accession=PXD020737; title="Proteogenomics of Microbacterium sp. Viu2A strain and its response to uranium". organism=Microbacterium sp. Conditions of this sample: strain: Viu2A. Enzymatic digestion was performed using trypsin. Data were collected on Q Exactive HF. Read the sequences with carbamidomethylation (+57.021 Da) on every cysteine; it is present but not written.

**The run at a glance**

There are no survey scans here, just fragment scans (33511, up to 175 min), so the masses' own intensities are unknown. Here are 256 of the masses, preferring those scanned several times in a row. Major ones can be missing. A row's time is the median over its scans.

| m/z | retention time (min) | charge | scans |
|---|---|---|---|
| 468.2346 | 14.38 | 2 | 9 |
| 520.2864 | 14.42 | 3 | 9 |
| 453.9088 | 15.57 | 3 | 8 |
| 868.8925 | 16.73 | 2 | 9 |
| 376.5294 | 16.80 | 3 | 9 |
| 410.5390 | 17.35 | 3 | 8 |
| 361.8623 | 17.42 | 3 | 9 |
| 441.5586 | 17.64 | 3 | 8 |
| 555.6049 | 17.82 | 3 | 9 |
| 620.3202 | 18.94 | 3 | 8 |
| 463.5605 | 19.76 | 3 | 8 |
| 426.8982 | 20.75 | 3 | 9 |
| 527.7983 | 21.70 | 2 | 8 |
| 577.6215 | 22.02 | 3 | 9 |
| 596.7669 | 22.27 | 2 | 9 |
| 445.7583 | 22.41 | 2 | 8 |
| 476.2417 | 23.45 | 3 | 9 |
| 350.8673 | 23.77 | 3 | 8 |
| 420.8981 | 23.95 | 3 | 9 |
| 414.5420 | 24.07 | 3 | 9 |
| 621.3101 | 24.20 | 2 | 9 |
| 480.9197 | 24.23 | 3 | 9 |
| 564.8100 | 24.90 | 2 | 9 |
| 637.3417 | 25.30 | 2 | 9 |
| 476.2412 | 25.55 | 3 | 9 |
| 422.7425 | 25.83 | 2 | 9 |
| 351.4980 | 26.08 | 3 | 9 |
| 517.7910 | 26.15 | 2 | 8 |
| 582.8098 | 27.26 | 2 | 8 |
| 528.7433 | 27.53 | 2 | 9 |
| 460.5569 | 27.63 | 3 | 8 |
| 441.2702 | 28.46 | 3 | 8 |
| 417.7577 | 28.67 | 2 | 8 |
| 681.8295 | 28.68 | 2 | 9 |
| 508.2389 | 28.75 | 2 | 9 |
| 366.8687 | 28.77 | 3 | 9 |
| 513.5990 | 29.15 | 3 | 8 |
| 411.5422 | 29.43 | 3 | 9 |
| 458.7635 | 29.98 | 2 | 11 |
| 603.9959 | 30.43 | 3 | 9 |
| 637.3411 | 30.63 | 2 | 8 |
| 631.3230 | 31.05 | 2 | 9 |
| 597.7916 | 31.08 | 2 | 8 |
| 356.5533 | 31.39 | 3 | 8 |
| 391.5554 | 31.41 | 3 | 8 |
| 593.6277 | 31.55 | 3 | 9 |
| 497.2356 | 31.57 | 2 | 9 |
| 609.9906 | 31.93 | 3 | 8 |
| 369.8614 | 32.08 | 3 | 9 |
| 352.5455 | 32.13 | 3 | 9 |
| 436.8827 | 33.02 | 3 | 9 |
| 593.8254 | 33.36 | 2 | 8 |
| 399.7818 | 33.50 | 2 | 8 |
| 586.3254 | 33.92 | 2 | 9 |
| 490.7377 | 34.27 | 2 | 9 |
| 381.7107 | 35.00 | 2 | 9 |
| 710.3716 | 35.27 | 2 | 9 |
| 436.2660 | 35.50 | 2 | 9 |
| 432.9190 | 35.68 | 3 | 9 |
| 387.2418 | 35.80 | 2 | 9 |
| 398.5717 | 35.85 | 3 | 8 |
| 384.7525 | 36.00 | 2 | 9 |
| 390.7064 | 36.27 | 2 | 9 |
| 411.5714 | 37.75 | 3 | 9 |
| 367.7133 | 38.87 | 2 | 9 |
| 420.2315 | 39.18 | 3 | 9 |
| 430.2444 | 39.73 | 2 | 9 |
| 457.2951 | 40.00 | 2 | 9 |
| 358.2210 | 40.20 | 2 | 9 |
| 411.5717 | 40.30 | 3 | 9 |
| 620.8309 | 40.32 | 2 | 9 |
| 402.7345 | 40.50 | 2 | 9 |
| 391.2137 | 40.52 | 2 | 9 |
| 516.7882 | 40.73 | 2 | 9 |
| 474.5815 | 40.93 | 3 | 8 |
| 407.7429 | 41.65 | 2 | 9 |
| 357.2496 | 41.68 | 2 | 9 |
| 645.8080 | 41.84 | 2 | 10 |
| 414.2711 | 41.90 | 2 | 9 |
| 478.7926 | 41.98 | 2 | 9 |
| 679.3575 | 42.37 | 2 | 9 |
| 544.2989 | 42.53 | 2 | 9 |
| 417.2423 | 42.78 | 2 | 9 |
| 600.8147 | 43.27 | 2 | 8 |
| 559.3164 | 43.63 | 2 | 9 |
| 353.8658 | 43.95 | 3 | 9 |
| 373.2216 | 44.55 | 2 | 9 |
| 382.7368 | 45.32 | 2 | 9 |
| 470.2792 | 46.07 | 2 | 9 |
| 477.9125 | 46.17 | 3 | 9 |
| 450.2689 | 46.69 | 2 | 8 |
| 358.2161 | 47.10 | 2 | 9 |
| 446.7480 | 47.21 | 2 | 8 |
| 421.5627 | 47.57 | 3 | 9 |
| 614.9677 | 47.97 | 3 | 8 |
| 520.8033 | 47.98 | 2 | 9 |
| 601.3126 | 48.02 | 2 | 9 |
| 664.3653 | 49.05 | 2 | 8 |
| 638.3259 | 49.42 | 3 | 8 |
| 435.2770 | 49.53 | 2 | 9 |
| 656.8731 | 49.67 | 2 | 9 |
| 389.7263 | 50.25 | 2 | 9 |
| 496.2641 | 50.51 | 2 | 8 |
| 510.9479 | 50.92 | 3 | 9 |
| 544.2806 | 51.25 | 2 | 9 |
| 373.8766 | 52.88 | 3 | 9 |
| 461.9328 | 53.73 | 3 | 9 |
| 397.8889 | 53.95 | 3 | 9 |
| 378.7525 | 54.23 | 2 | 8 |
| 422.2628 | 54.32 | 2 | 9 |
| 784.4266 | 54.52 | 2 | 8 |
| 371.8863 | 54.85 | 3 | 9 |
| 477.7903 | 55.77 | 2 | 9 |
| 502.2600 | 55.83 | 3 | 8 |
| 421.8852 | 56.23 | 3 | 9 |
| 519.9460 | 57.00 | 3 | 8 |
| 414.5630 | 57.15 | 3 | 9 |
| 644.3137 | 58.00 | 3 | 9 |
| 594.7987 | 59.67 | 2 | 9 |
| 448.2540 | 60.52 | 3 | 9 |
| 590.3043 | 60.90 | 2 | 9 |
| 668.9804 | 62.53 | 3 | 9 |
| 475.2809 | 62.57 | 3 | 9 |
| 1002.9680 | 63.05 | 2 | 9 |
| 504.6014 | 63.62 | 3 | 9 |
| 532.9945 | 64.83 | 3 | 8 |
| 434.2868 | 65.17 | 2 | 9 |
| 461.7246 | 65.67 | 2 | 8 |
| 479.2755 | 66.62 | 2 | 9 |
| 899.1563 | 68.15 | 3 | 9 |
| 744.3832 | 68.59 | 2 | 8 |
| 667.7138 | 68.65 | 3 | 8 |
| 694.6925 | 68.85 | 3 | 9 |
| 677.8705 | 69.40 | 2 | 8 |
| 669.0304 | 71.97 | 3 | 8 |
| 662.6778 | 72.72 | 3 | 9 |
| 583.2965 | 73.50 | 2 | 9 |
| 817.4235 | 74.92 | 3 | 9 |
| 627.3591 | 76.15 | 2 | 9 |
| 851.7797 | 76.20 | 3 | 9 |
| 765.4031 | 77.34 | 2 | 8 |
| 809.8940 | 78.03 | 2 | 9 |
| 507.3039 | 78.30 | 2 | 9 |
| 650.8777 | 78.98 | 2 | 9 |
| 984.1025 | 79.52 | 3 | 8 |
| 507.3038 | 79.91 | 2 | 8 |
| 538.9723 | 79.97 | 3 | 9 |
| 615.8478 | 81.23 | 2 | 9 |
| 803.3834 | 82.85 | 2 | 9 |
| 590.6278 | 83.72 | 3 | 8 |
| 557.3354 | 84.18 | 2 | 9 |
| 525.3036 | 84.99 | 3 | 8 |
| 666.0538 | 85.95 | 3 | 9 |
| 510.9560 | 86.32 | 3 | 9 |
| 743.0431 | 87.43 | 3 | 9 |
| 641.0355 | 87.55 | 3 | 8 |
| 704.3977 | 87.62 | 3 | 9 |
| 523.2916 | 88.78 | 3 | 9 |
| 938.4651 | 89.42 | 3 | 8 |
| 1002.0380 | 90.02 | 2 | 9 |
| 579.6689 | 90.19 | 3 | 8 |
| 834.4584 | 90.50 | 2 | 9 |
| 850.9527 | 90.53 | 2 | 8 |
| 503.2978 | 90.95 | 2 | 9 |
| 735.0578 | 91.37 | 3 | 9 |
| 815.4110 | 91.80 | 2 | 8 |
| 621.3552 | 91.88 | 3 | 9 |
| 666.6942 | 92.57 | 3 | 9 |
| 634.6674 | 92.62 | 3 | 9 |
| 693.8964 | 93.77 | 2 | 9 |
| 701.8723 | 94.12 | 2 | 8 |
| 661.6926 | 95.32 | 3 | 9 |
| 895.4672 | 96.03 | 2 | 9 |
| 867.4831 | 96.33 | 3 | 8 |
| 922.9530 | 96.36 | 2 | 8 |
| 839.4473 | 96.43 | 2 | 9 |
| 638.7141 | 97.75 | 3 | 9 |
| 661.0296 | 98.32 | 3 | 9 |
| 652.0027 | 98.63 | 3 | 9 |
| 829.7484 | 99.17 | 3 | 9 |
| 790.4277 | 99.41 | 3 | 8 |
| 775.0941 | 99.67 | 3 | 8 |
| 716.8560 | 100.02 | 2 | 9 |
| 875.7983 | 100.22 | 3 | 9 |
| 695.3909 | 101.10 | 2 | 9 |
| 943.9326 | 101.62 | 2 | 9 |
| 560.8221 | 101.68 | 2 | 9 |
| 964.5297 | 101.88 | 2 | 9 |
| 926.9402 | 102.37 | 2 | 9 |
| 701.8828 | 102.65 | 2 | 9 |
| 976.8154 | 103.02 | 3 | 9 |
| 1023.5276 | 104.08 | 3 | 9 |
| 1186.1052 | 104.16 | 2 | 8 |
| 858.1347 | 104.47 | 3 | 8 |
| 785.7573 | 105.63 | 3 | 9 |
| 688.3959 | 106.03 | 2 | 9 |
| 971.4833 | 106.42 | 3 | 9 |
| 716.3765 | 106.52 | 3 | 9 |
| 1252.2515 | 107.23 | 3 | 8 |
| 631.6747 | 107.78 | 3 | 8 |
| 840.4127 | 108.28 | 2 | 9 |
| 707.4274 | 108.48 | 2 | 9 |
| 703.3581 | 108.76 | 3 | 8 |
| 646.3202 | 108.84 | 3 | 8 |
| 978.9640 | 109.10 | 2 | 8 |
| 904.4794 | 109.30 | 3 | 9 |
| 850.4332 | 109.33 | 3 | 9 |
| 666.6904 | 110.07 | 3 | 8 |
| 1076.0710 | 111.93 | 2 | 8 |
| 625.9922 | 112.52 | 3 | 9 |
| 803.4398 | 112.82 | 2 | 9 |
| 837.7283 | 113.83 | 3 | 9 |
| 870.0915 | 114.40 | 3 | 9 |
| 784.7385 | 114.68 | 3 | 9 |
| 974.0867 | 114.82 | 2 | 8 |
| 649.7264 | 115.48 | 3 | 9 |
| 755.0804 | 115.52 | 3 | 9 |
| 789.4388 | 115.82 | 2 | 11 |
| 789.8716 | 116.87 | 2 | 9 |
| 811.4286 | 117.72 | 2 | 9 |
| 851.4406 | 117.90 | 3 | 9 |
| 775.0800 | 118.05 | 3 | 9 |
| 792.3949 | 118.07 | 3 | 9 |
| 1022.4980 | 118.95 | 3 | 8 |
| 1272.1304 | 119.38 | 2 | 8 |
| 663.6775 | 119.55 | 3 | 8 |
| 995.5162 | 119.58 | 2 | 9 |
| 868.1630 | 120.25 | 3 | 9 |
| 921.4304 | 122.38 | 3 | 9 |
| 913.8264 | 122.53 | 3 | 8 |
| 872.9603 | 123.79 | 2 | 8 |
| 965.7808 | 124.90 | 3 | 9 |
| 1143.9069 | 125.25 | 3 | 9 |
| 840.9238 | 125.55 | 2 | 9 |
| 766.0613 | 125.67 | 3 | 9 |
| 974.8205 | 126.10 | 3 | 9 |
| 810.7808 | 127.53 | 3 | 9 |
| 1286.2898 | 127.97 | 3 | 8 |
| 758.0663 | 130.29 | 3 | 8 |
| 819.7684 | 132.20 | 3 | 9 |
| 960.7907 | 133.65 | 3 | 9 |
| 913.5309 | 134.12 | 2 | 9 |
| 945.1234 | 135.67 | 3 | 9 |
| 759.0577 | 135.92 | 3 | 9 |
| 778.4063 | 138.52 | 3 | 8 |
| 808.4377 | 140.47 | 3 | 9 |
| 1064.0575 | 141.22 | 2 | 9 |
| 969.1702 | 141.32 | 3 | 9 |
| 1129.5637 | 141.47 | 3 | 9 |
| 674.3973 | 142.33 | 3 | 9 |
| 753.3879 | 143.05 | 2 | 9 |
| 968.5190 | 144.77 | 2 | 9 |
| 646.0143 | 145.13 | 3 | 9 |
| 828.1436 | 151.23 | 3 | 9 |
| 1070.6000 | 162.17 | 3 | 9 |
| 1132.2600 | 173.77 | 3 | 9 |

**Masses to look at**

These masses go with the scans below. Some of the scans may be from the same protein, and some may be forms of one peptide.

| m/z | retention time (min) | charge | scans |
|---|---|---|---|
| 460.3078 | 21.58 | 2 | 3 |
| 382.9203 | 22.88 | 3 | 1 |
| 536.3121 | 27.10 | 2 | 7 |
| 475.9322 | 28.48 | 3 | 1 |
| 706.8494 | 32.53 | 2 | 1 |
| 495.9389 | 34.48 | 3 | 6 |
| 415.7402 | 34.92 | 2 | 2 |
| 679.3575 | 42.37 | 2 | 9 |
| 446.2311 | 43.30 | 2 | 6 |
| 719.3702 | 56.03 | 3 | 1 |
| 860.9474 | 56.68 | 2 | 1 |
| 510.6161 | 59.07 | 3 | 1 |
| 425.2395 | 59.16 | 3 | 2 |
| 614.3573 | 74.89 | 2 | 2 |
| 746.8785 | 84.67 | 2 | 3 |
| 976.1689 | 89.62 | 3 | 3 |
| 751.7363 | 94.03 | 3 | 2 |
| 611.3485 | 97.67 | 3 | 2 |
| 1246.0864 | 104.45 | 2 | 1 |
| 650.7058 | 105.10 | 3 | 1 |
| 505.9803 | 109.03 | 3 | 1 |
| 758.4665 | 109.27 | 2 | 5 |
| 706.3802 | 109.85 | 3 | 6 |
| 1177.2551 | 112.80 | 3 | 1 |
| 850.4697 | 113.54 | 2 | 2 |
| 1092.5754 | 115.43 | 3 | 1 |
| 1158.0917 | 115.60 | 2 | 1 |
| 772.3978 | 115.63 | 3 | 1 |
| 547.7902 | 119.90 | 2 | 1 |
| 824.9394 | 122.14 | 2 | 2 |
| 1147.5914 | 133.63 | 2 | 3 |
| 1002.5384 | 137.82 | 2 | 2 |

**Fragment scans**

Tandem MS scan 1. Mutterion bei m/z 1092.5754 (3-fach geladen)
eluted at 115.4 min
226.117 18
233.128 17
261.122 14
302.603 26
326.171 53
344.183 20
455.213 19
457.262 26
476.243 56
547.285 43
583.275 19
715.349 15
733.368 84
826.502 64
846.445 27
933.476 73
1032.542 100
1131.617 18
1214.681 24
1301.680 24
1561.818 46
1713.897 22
Peptide: unknown
Part of the spectrum fits: LTELLKQPQYSPYPVEEQVVSIWAGTNGK (3+), giving 344.183 [b3], 476.243 [y5], 547.285 [y6], 733.368 [y7], 826.502 [b7], 846.445 [y8], 933.476 [y9], 1032.542 [y10], 1131.617 [y11], 1214.681 [b10], 1561.818 [b13]

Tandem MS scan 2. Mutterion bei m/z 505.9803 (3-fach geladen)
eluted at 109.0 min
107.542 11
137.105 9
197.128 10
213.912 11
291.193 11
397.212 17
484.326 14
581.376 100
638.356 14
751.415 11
Peptide: VPLADAALLAPVIPR, 90%
Protein: Fumarylacetoacetate hydrolase family protein (NMQ05_10020, A0ACD4B1T4, Microbacterium maritypicum)
Peak labels: 197.128 [b2], 291.193 [y5 2+], 484.326 [y4], 581.376 [y5], 638.356 [b7]

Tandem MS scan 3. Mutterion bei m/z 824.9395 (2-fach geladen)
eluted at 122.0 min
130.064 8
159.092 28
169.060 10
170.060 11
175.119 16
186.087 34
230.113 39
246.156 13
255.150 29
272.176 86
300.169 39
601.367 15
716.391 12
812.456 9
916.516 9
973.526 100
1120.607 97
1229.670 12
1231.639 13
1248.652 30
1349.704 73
Peptide: WLTQFGSLDELIAR, 99%
Protein: DNA polymerase I (polA, A0A4Y4B5C0, Microbacterium maritypicum)
Peak labels: 159.092 [Imm-W], 175.119 [y1], 230.113 [internal TQ], 246.156 [y2], 272.176 [a2], 300.169 [b2], 601.367 [y5], 716.391 [y6], 812.456 [y7-NH3], 916.516 [y8], 973.526 [y9], 1120.607 [y10], 1231.639 [y11-NH3], 1248.652 [y11], 1349.704 [y12]

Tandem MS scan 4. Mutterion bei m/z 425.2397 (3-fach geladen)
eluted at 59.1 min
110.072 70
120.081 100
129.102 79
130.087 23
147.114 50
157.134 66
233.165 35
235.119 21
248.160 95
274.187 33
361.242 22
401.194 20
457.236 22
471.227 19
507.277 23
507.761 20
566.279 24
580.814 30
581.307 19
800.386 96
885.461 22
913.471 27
Peptide: IFDRFPHLTK, 99%
Protein: Thiolase family protein (NMQ05_08500, A0ACD4BAB6, Microbacterium maritypicum)
Peak labels: 110.072 [Imm-H], 120.081 [Imm-F], 129.102 [y1-H2O], 130.087 [y1-NH3], 147.114 [y1], 233.165 [a2], 235.119 [internal PH], 248.160 [y2], 361.242 [y3], 457.236 [b7 2+], 507.277 [y8 2+], 580.814 [y9 2+], 913.471 [b7]

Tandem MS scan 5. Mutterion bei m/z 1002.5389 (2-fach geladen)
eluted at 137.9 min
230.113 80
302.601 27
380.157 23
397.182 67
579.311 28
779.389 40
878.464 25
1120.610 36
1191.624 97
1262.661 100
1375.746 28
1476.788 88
Peptide: TQGGAITLAALEVAEFVDAK, 90%
Protein: Pyruvate kinase (pyk, A0AAD4A091, Microbacterium maritypicum)
Peak labels: 230.113 [b2], 397.182 [b5-H2O], 579.311 [y5], 779.389 [y7], 878.464 [y8], 1191.624 [y11], 1262.661 [y12], 1375.746 [y13], 1476.788 [y14]

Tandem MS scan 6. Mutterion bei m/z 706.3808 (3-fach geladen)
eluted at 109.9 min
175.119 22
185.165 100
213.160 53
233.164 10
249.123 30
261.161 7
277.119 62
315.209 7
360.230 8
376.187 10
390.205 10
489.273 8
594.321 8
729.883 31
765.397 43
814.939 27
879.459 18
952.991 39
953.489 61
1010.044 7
Peptide: VLFEVAGVDEELAREALTR, 90%
Protein: 50S ribosomal protein L16 (rplP, A0ACD4B4L4, Microbacterium maritypicum)
Peak labels: 175.119 [y1], 185.165 [a2], 213.160 [b2], 233.164 [internal LF-CO], 249.123 [internal FE-CO], 261.161 [internal LF], 277.119 [internal FE], 360.230 [b3], 376.187 [internal FEV], 390.205 [internal LFE], 489.273 [b4], 594.321 [y10 2+], 729.883 [y13 2+], 765.397 [y14 2+], 814.939 [y15 2+], 879.459 [y16 2+], 952.991 [y17 2+], 953.489 [y17 2+ iso1]

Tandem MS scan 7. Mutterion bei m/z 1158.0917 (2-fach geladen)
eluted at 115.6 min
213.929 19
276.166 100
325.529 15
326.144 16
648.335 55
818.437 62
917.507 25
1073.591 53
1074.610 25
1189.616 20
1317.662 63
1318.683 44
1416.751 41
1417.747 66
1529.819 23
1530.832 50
Peptide: ANASLDDVLVEDGVVGISGIDTR, 90%
Protein: Carbamoyl phosphate synthase small chain (carA, A0AAD3X6U0, Microbacterium maritypicum)
Peak labels: 276.166 [y2], 326.144 [b4-H2O], 648.335 [y6], 818.437 [y8], 917.507 [y9], 1073.591 [y11], 1317.662 [y13], 1416.751 [y14], 1417.747 [y14 iso1], 1529.819 [y15]

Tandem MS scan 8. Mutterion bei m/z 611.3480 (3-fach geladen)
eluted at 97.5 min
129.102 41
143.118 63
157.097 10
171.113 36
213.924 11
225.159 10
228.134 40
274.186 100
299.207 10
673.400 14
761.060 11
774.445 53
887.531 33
Peptide: GLGVGEVGYLITGVKDVR, 90%
Protein: Elongation factor 4 (lepA, A0AAJ5VDQ4, Microbacterium maritypicum)
Peak labels: 129.102 [internal GV-CO], 143.118 [a2], 157.097 [internal GV], 171.113 [b2], 228.134 [b3], 274.186 [y2], 673.400 [y6], 774.445 [y7], 887.531 [y8]

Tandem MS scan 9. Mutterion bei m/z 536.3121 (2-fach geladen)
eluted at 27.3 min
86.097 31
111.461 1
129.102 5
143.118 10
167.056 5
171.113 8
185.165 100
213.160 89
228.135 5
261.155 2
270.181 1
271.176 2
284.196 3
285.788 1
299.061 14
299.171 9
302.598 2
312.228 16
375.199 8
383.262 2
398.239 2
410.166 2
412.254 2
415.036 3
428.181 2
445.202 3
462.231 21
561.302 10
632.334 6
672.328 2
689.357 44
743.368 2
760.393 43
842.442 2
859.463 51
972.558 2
Peptide: VIVAGAVSNNK, 99%
Protein: Pyruvate kinase (pyk, A0AAD4A091, Microbacterium maritypicum)
Peak labels: 86.097 [Imm-L/I], 129.102 [y1-H2O], 143.118 [internal VA-CO], 171.113 [internal VA], 185.165 [a2], 213.160 [b2], 228.135 [internal VAG], 261.155 [y2], 284.196 [internal IVA], 299.171 [internal VAGA], 312.228 [b3], 375.199 [y3], 383.262 [b4], 445.202 [y4-NH3], 462.231 [y4], 561.302 [y5], 632.334 [y6], 672.328 [y7-NH3], 689.357 [y7], 743.368 [y8-NH3], 760.393 [y8], 842.442 [y9-NH3], 859.463 [y9]

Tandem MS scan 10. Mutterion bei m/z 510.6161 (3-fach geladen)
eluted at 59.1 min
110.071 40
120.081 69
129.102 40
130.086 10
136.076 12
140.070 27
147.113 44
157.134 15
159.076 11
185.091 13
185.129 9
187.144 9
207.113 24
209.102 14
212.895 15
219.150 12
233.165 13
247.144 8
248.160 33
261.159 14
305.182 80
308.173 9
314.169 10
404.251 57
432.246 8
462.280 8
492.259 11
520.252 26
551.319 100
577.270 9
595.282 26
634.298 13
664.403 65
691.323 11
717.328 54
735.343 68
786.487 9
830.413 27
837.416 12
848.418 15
Peptide: ETVAHGGTILFVGTK, 99%
Protein: 30S ribosomal protein S2 (rpsB, A0ACD4B1K3, Microbacterium maritypicum)
Peak labels: 110.071 [Imm-H], 120.081 [Imm-F], 129.102 [y1-H2O], 130.086 [y1-NH3], 147.113 [y1], 159.076 [internal GT], 209.102 [internal AH], 219.150 [internal FV-CO], 233.165 [internal LF-CO], 247.144 [internal FV], 248.160 [y2], 261.159 [internal LF], 305.182 [y3], 308.173 [internal VAH], 404.251 [y4], 520.252 [b5-H2O], 551.319 [y5], 577.270 [b6-H2O], 595.282 [b6], 634.298 [b7-H2O], 664.403 [y6], 735.343 [b8-H2O], 848.418 [b9-H2O]

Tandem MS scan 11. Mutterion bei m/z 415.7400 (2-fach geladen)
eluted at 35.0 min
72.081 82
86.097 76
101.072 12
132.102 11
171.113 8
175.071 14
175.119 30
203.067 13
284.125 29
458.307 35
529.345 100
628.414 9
Peptide: DSVAVIAR, 99%
Protein: 2-oxoisovalerate dehydrogenase subunit alpha (MLI01_12640, A0A4Y4B6F8, Microbacterium maritypicum)
Peak labels: 72.081 [Imm-V], 86.097 [Imm-L/I], 171.113 [internal VA], 175.071 [a2], 175.119 [y1], 203.067 [b2], 284.125 [b3-H2O], 458.307 [y4], 529.345 [y5], 628.414 [y6]

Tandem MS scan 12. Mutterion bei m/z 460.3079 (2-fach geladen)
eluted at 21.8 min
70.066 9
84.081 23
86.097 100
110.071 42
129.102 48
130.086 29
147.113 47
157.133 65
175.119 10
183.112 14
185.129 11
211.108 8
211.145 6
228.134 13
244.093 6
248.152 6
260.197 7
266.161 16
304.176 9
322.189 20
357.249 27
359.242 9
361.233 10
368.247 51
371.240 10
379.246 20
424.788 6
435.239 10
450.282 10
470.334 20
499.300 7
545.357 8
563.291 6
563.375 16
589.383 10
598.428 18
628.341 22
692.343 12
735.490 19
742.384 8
Peptide: AIHKLPLK, 99%
Protein: 50S ribosomal protein L16 (rplP, A0ACD4B4L4, Microbacterium maritypicum)
Peak labels: 70.066 [Imm-P], 84.081 [Imm-K-NH3], 86.097 [Imm-L/I], 110.071 [Imm-H], 129.102 [y1-H2O], 130.086 [y1-NH3], 147.113 [y1], 157.133 [a2], 185.129 [b2], 211.145 [internal LP], 260.197 [y2], 266.161 [internal HK], 304.176 [b3-H2O], 322.189 [b3], 357.249 [y3], 368.247 [y6 2+], 379.246 [internal IHK], 424.788 [y7 2+], 450.282 [b4], 470.334 [y4], 545.357 [b5-H2O], 598.428 [y5], 735.490 [y6]

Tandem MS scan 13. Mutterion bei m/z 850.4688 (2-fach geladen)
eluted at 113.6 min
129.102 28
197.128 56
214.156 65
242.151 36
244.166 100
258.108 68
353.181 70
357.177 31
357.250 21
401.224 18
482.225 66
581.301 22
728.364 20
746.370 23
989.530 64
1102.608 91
Peptide: QLQEVLFEDLQLPK, 85%
Protein: DNA polymerase I (polA, A0A4Y4B5C0, Microbacterium maritypicum)
Peak labels: 129.102 [y1-H2O], 214.156 [a2], 242.151 [b2], 244.166 [y2], 258.108 [internal QE], 353.181 [b3-NH3], 357.177 [internal QEV], 357.250 [y3], 482.225 [b4-NH3], 989.530 [y8], 1102.608 [y9]

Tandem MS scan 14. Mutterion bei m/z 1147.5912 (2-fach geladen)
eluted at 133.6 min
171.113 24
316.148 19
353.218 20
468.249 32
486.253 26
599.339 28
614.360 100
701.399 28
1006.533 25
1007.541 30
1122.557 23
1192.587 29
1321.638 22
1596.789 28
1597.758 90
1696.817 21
Peptide: AVLDSLVFQEADGTFSPWLAK, 90%
Protein: ABC transporter substrate-binding protein (NMQ05_07610, A0ACD4BA90, Microbacterium maritypicum)
Peak labels: 171.113 [b2], 316.148 [internal LDS], 468.249 [b5-H2O], 486.253 [b5], 599.339 [b6], 614.360 [y5], 701.399 [y6], 1006.533 [y9], 1007.541 [y9 iso1], 1192.587 [y11], 1321.638 [y12], 1596.789 [y14]

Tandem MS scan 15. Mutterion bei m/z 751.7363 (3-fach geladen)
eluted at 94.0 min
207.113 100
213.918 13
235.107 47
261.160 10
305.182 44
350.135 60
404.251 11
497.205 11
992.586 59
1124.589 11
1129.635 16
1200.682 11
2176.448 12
Peptide: AYDFVKETVAHGGTILFVGTK, 90%
Protein: 30S ribosomal protein S2 (rpsB, A0ACD4B1K3, Microbacterium maritypicum)
Peak labels: 207.113 [a2], 235.107 [b2], 261.160 [internal LF], 305.182 [y3], 350.135 [b3], 404.251 [y4], 497.205 [b4], 992.586 [y10], 1129.635 [y11], 1200.682 [y12]

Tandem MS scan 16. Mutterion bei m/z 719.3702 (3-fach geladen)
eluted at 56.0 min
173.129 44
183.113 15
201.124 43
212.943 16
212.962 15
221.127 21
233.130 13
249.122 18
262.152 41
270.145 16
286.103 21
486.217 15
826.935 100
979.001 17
Peptide: LSSTDPNLQNIPVRTEESR, 60%
Protein: DNA polymerase I (polA, A0A4Y4B5C0, Microbacterium maritypicum), if the peptide is right
Peak labels: 173.129 [a2], 183.113 [b2-H2O], 201.124 [b2], 262.152 [y2], 270.145 [b3-H2O], 486.217 [b5-H2O], 826.935 [y14 2+]

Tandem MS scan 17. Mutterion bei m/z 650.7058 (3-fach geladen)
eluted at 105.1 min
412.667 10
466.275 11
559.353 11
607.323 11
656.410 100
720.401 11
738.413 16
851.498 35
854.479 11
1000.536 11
Peptide: STHVLSLLVENTPGLLTR, 90%
Protein: Acetolactate synthase small subunit (ilvN, A0ACD4B1K7, Microbacterium maritypicum)
Peak labels: 559.353 [y5], 607.323 [b6-H2O], 656.410 [y6], 720.401 [b7-H2O], 738.413 [b7], 851.498 [b8], 854.479 [y8-NH3], 1000.536 [y9]

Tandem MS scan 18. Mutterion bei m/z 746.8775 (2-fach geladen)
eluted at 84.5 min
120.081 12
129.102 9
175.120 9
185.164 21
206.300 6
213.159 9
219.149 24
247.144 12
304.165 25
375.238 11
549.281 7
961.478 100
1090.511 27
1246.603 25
Peptide: VFGVEPSEVTAAMR, 90%
Protein: DNA polymerase I (polA, A0A4Y4B5C0, Microbacterium maritypicum)
Peak labels: 120.081 [Imm-F], 175.120 [y1], 219.149 [a2], 247.144 [b2], 304.165 [b3], 549.281 [y5], 961.478 [y9], 1090.511 [y10], 1246.603 [y12]

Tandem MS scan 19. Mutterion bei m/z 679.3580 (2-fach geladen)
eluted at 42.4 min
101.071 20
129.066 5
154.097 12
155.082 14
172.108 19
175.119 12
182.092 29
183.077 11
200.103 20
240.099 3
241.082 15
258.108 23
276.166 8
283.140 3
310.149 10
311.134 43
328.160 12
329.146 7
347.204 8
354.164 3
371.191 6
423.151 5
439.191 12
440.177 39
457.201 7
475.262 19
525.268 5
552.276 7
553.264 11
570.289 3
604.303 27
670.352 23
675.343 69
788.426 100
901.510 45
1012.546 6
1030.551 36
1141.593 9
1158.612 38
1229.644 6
Peptide: QAQEILAEQATR, 99%
Protein: 30S ribosomal protein S2 (rpsB, A0ACD4B1K3, Microbacterium maritypicum)
Peak labels: 101.071 [a1], 172.108 [a2], 175.119 [y1], 182.092 [b2-H2O], 183.077 [b2-NH3], 200.103 [b2], 240.099 [internal QE-H2O], 258.108 [internal QE], 276.166 [y2], 310.149 [b3-H2O], 311.134 [b3-NH3], 328.160 [b3], 329.146 [internal AQE], 347.204 [y3], 371.191 [internal QEI], 439.191 [b4-H2O], 440.177 [b4-NH3], 457.201 [b4], 475.262 [y4], 552.276 [b5-H2O], 553.264 [b5-NH3], 570.289 [b5], 604.303 [y5], 670.352 [p-H2O 2+], 675.343 [y6], 788.426 [y7], 901.510 [y8], 1012.546 [y9-H2O], 1030.551 [y9], 1141.593 [y10-NH3], 1158.612 [y10], 1229.644 [y11]

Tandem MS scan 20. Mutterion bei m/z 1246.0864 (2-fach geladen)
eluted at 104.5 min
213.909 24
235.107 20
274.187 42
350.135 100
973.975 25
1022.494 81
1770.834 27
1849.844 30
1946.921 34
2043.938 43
Peptide: SFDVPPPVLDDESEFSQVNDVR, 60%
Protein: Phosphoglyceromutase (NMQ05_13720, A0ACD4B3T7, Microbacterium maritypicum), if the peptide is right
Peak labels: 235.107 [b2], 274.187 [y2], 350.135 [b3]

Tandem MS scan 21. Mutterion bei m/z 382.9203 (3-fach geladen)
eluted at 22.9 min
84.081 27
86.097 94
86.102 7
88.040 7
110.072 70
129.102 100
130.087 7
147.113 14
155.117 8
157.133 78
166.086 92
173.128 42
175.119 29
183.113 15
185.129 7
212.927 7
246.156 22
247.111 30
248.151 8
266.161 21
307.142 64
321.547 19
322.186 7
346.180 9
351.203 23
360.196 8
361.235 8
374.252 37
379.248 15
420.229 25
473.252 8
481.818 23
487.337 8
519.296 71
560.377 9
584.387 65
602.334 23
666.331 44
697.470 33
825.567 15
Compared with scan 12, the neutral mass is about 227.14 Da heavier. The peaks in common include that scan's b2 and b3. Moved by the same mass: that scan's y1 to 374.252 (y3 here), y2 to 487.337 (y4 here), y3 to 584.387 (y5 here), y4 to 697.470 (y6 here), y5 to 825.567 (y7 here).
Peptide: AIHKLPLKAR, 99%
Protein: 50S ribosomal protein L16 (rplP, A0ACD4B4L4, Microbacterium maritypicum)
Peak labels: 84.081 [Imm-K-NH3], 86.097 [Imm-L/I], 110.072 [Imm-H], 157.133 [a2], 175.119 [y1], 185.129 [b2], 246.156 [y2], 266.161 [internal HK], 321.547 [y8 3+], 322.186 [b3], 374.252 [y3], 379.248 [internal IHK], 481.818 [y8 2+], 487.337 [y4], 584.387 [y5], 697.470 [y6], 825.567 [y7]

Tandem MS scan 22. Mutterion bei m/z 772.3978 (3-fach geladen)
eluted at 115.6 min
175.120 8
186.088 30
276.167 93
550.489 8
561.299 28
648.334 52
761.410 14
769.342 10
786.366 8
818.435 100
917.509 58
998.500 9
The same neutral mass as scan 7, in a different charge state and at about the same time. The peaks in common include scan 7's y2, y6, y8 and y9.
Peptide: ANASLDDVLVEDGVVGISGIDTR, 90%
Protein: Carbamoyl phosphate synthase small chain (carA, A0AAD3X6U0, Microbacterium maritypicum)
Peak labels: 175.120 [y1], 186.088 [b2], 276.167 [y2], 561.299 [y5], 648.334 [y6], 761.410 [y7], 769.342 [b8-NH3], 786.366 [b8], 818.435 [y8], 917.509 [y9], 998.500 [b10]

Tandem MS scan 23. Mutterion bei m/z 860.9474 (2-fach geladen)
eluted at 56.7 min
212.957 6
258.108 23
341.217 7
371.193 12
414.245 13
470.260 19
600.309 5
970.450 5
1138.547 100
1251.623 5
Peptide: LVQEIPAPTGDADAPAR, 90%
Protein: Elongation factor 4 (lepA, A0AAJ5VDQ4, Microbacterium maritypicum)
Peak labels: 258.108 [internal QE], 341.217 [b3], 371.193 [internal QEI], 414.245 [y4], 470.260 [b4], 600.309 [y6], 970.450 [y10], 1138.547 [y12], 1251.623 [y13]

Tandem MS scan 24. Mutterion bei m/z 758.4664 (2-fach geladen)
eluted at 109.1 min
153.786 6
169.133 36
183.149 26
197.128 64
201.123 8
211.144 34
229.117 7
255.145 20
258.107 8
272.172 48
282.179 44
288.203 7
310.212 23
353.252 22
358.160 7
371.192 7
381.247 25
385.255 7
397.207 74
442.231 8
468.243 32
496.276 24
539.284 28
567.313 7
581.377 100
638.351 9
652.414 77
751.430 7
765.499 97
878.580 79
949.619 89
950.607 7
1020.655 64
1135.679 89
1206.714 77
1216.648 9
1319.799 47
Same neutral mass as scan 2, in a different charge state and at about the same time. Shared peaks include scan 2's b2, b7 and y5.
Peptide: VPLADAALLAPVIPR, 99%
Protein: Fumarylacetoacetate hydrolase family protein (NMQ05_10020, A0ACD4B1T4, Microbacterium maritypicum)
Peak labels: 169.133 [a2], 183.149 [internal PL-CO], 197.128 [b2], 211.144 [internal PL], 255.145 [y2-NH3], 258.107 [internal ADA], 272.172 [y2], 282.179 [internal PLA], 310.212 [b3], 353.252 [a4], 371.192 [internal LADA], 381.247 [b4], 385.255 [y3], 397.207 [internal PLAD], 468.243 [internal PLADA], 496.276 [b5], 539.284 [internal PLADAA], 567.313 [b6], 581.377 [y5], 638.351 [b7], 652.414 [y6], 751.430 [b8], 765.499 [y7], 878.580 [y8], 949.619 [y9], 1020.655 [y10], 1135.679 [y11], 1206.714 [y12], 1319.799 [y13]

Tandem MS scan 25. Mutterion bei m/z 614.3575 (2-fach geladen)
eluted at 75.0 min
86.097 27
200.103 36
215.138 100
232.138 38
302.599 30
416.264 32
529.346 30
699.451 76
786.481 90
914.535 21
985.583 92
Peptide: EIAQSGLLAIGR, 99%
Protein: Acetolactate synthase small subunit (ilvN, A0ACD4B1K7, Microbacterium maritypicum)
Peak labels: 86.097 [Imm-L/I], 200.103 [internal AQ], 215.138 [a2], 232.138 [y2], 416.264 [y4], 529.346 [y5], 699.451 [y7], 786.481 [y8], 914.535 [y9], 985.583 [y10]

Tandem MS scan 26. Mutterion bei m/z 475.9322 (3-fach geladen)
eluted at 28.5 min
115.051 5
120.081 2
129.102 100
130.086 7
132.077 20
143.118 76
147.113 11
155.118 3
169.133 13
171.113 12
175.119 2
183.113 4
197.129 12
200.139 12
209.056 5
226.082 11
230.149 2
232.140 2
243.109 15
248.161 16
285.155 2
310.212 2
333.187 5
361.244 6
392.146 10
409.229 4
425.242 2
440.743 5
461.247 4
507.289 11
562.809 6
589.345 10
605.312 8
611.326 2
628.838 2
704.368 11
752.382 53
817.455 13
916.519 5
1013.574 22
Peptide: GINQPVLDKQTGR, 99%
Protein: Carbamoyl phosphate synthase small chain (carA, A0AAD3X6U0, Microbacterium maritypicum)
Peak labels: 143.118 [a2], 171.113 [b2], 175.119 [y1], 232.140 [y2], 285.155 [b3], 310.212 [internal PVL], 333.187 [y3], 409.229 [y7 2+], 425.242 [internal PVLD], 461.247 [y4], 507.289 [y9 2+], 562.809 [y10-NH3 2+], 589.345 [y5], 704.368 [y6], 817.455 [y7], 916.519 [y8], 1013.574 [y9]

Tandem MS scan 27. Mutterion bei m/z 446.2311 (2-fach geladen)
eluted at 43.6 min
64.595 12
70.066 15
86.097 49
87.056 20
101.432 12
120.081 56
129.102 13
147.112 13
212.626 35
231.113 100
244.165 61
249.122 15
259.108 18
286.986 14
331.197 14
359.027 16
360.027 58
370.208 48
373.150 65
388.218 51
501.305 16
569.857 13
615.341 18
Peptide: EFNLGSPK, 99%
Protein: DNA polymerase I (polA, A0A4Y4B5C0, Microbacterium maritypicum)
Peak labels: 70.066 [Imm-P], 86.097 [Imm-L/I], 87.056 [Imm-N], 120.081 [Imm-F], 129.102 [y1-H2O], 147.112 [y1], 244.165 [y2], 249.122 [a2], 259.108 [b2-H2O], 331.197 [y3], 370.208 [y4-H2O], 373.150 [b3-H2O], 388.218 [y4], 501.305 [y5], 615.341 [y6]

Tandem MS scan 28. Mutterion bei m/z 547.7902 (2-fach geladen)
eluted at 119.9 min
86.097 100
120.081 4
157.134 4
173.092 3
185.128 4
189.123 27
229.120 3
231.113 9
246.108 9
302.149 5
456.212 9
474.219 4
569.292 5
Peptide: SGTIDIFTAIG, 90%
Protein: 50S ribosomal protein L23 (rplW, A0ACD4B480, Microbacterium maritypicum)
Peak labels: 86.097 [Imm-L/I], 120.081 [Imm-F], 157.134 [internal AI-CO], 173.092 [internal TA], 185.128 [internal AI], 189.123 [y2], 229.120 [internal ID], 246.108 [b3], 456.212 [b5-H2O], 474.219 [b5], 569.292 [b6-H2O]

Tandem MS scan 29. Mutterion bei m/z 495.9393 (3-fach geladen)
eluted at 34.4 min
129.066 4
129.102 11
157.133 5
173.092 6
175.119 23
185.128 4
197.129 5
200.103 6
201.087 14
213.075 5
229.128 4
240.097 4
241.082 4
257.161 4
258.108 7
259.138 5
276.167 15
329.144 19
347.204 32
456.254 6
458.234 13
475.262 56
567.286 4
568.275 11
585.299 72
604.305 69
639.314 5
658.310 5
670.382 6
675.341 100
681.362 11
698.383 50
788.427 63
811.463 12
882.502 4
Against scan 19, this peptide measures about 128.09 Da heavier. Shared peaks include that scan's y1, y2, y3, y4, y5, y6 and y7. Moved by the same mass: scan 19's b3 to 456.254 (b4 here), b4 to 585.299 (b5 here), b5 to 698.383 (b6 here).
Peptide: KQAQEILAEQATR, 99%
Protein: 30S ribosomal protein S2 (rpsB, A0ACD4B1K3, Microbacterium maritypicum)
Peak labels: 157.133 [internal LA-CO], 173.092 [internal AT], 175.119 [y1], 185.128 [internal LA], 200.103 [internal QA], 201.087 [internal AE], 229.128 [y4-H2O 2+], 240.097 [internal QE-H2O], 257.161 [b2], 258.108 [internal QE], 259.138 [y2-NH3], 276.167 [y2], 329.144 [internal AQE], 347.204 [y3], 456.254 [b4], 458.234 [y4-NH3], 475.262 [y4], 567.286 [b5-H2O], 568.275 [b5-NH3], 585.299 [b5], 604.305 [y5], 658.310 [y6-NH3], 675.341 [y6], 681.362 [b6-NH3], 698.383 [b6], 788.427 [y7], 811.463 [b7], 882.502 [b8]

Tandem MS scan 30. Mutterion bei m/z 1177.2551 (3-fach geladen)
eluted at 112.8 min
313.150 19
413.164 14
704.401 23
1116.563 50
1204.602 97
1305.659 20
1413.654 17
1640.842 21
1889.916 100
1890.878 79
Peptide: YLGEKLPEADPSQLVPETEGATPSQEAWFALR, 60%
Protein: DNA polymerase I (polA, A0A4Y4B5C0, Microbacterium maritypicum), if the peptide is right
Peak labels: 313.150 [internal PSQ], 704.401 [b6], 1116.563 [b10], 1204.602 [y10], 1305.659 [y11], 1640.842 [b15], 1889.916 [y17]

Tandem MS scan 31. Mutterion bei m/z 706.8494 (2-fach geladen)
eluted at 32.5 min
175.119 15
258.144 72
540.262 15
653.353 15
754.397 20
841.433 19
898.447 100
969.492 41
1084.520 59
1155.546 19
Peptide: SGLADAGSTLNGGHR, 99%
Protein: 2-oxoisovalerate dehydrogenase subunit alpha (MLI01_12640, A0A4Y4B6F8, Microbacterium maritypicum)
Peak labels: 175.119 [y1], 258.144 [b3], 540.262 [y5], 653.353 [y6], 754.397 [y7], 841.433 [y8], 898.447 [y9], 969.492 [y10], 1084.520 [y11], 1155.546 [y12]

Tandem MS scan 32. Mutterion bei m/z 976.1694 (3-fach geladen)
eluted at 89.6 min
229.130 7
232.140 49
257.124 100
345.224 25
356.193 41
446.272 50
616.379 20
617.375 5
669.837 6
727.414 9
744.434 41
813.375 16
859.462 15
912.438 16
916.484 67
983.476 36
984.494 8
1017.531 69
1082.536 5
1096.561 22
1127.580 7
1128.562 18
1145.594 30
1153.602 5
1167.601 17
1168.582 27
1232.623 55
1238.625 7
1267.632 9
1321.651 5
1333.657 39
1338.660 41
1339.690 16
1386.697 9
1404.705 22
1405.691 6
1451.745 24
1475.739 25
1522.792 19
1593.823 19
Peptide: NAAVPTDRIDDVAIAATSQTGDQGLTLGR, 99%
Protein: Thiolase family protein (NMQ05_08500, A0ACD4BAB6, Microbacterium maritypicum)
Peak labels: 229.130 [a3], 232.140 [y2], 257.124 [b3], 345.224 [y3], 356.193 [b4], 446.272 [y4], 616.379 [y6], 669.837 [b13 2+], 727.414 [y7-NH3], 744.434 [y7], 859.462 [y8], 916.484 [y9], 1017.531 [y10], 1127.580 [y11-H2O], 1128.562 [y11-NH3], 1145.594 [y11], 1232.623 [y12], 1267.632 [b12], 1321.651 [b13-NH3], 1333.657 [y13], 1338.660 [b13], 1386.697 [y14-H2O], 1404.705 [y14], 1451.745 [b14], 1475.739 [y15], 1522.792 [b15], 1593.823 [b16]

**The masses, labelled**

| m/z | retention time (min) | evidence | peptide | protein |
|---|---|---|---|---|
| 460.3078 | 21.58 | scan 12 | AIHKLPLK | rplP |
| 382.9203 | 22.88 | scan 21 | AIHKLPLKAR | rplP |
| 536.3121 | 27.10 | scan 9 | VIVAGAVSNNK | pyk |
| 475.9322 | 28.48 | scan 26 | GINQPVLDKQTGR | carA |
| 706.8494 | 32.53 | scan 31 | SGLADAGSTLNGGHR | 2-oxoisovalerate dehydrogenase subunit alpha (A0A4Y4B6F8) |
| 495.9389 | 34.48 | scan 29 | KQAQEILAEQATR | rpsB |
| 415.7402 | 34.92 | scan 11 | DSVAVIAR | 2-oxoisovalerate dehydrogenase subunit alpha (A0A4Y4B6F8) |
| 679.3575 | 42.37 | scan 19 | QAQEILAEQATR | rpsB |
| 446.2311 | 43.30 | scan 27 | EFNLGSPK | polA |
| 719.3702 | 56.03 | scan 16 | LSSTDPNLQNIPVRTEESR (uncertain) | polA, if the peptide is right |
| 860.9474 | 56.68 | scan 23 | LVQEIPAPTGDADAPAR | lepA |
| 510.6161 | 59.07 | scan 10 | ETVAHGGTILFVGTK | rpsB |
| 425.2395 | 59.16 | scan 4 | IFDRFPHLTK | Thiolase family protein (A0ACD4BAB6) |
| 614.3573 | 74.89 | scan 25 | EIAQSGLLAIGR | ilvN |
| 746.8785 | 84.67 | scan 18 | VFGVEPSEVTAAMR | polA |
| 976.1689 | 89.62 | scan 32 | NAAVPTDRIDDVAIAATSQTGDQGLTLGR | Thiolase family protein (A0ACD4BAB6) |
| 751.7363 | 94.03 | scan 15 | AYDFVKETVAHGGTILFVGTK | rpsB |
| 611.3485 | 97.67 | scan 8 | GLGVGEVGYLITGVKDVR | lepA |
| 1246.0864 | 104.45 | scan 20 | SFDVPPPVLDDESEFSQVNDVR (uncertain) | Phosphoglyceromutase (A0ACD4B3T7), if the peptide is right |
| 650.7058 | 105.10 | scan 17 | STHVLSLLVENTPGLLTR | ilvN |
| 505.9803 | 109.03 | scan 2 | VPLADAALLAPVIPR | Fumarylacetoacetate hydrolase family protein (A0ACD4B1T4) |
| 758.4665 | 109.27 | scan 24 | VPLADAALLAPVIPR | Fumarylacetoacetate hydrolase family protein (A0ACD4B1T4) |
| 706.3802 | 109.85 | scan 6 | VLFEVAGVDEELAREALTR | rplP |
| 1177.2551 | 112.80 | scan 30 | YLGEKLPEADPSQLVPETEGATPSQEAWFALR (uncertain) | polA, if the peptide is right |
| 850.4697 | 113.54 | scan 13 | QLQEVLFEDLQLPK | polA |
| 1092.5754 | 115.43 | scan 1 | no label | - |
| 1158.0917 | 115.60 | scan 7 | ANASLDDVLVEDGVVGISGIDTR | carA |
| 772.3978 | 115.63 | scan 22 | ANASLDDVLVEDGVVGISGIDTR | carA |
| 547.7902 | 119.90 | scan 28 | SGTIDIFTAIG | rplW |
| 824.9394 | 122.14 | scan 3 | WLTQFGSLDELIAR | polA |
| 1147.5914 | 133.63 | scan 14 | AVLDSLVFQEADGTFSPWLAK | ABC transporter substrate-binding protein (A0ACD4BA90) |
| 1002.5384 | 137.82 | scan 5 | TQGGAITLAALEVAEFVDAK | pyk |

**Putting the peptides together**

- Scans 3, 13, 18 and 27: 4 peptides of DNA polymerase I (polA, A0A4Y4B5C0, Microbacterium maritypicum). These scans cover residues 211-224, 525-546 and 689-702 of its 877 residues. Scans 16 and 30 may belong here too.
- Scans 4 and 32: 2 peptides of Thiolase family protein (NMQ05_08500, A0ACD4BAB6, Microbacterium maritypicum). These scans cover residues 46-74 and 160-169 of its 401 residues.
- Scans 5 and 9: 2 peptides of Pyruvate kinase (pyk, A0AAD4A091, Microbacterium maritypicum). These scans cover residues 144-154 and 349-368 of its 482 residues.
- Scans 6, 12 and 21: 3 peptides of 50S ribosomal protein L16 (rplP, A0ACD4B4L4, Microbacterium maritypicum). These scans cover residues 102-130 of its 139 residues.
- Scans 7, 22 and 26: 2 peptides of Carbamoyl phosphate synthase small chain (carA, A0AAD3X6U0, Microbacterium maritypicum). These scans cover residues 108-130 and 294-306 of its 392 residues.
- Scans 8 and 23: 2 peptides of Elongation factor 4 (lepA, A0AAJ5VDQ4, Microbacterium maritypicum). These scans cover residues 190-206 and 263-280 of its 617 residues.
- Scans 10, 15, 19 and 29: 4 peptides of 30S ribosomal protein S2 (rpsB, A0ACD4B1K3, Microbacterium maritypicum). These scans cover residues 53-86 of its 316 residues.
- Scans 11 and 31: 2 peptides of 2-oxoisovalerate dehydrogenase subunit alpha (MLI01_12640, A0A4Y4B6F8, Microbacterium maritypicum). These scans cover residues 94-101 and 358-372 of its 372 residues.
- Scans 17 and 25: 2 peptides of Acetolactate synthase small subunit (ilvN, A0ACD4B1K7, Microbacterium maritypicum). These scans cover residues 2-19 and 146-157 of its 169 residues.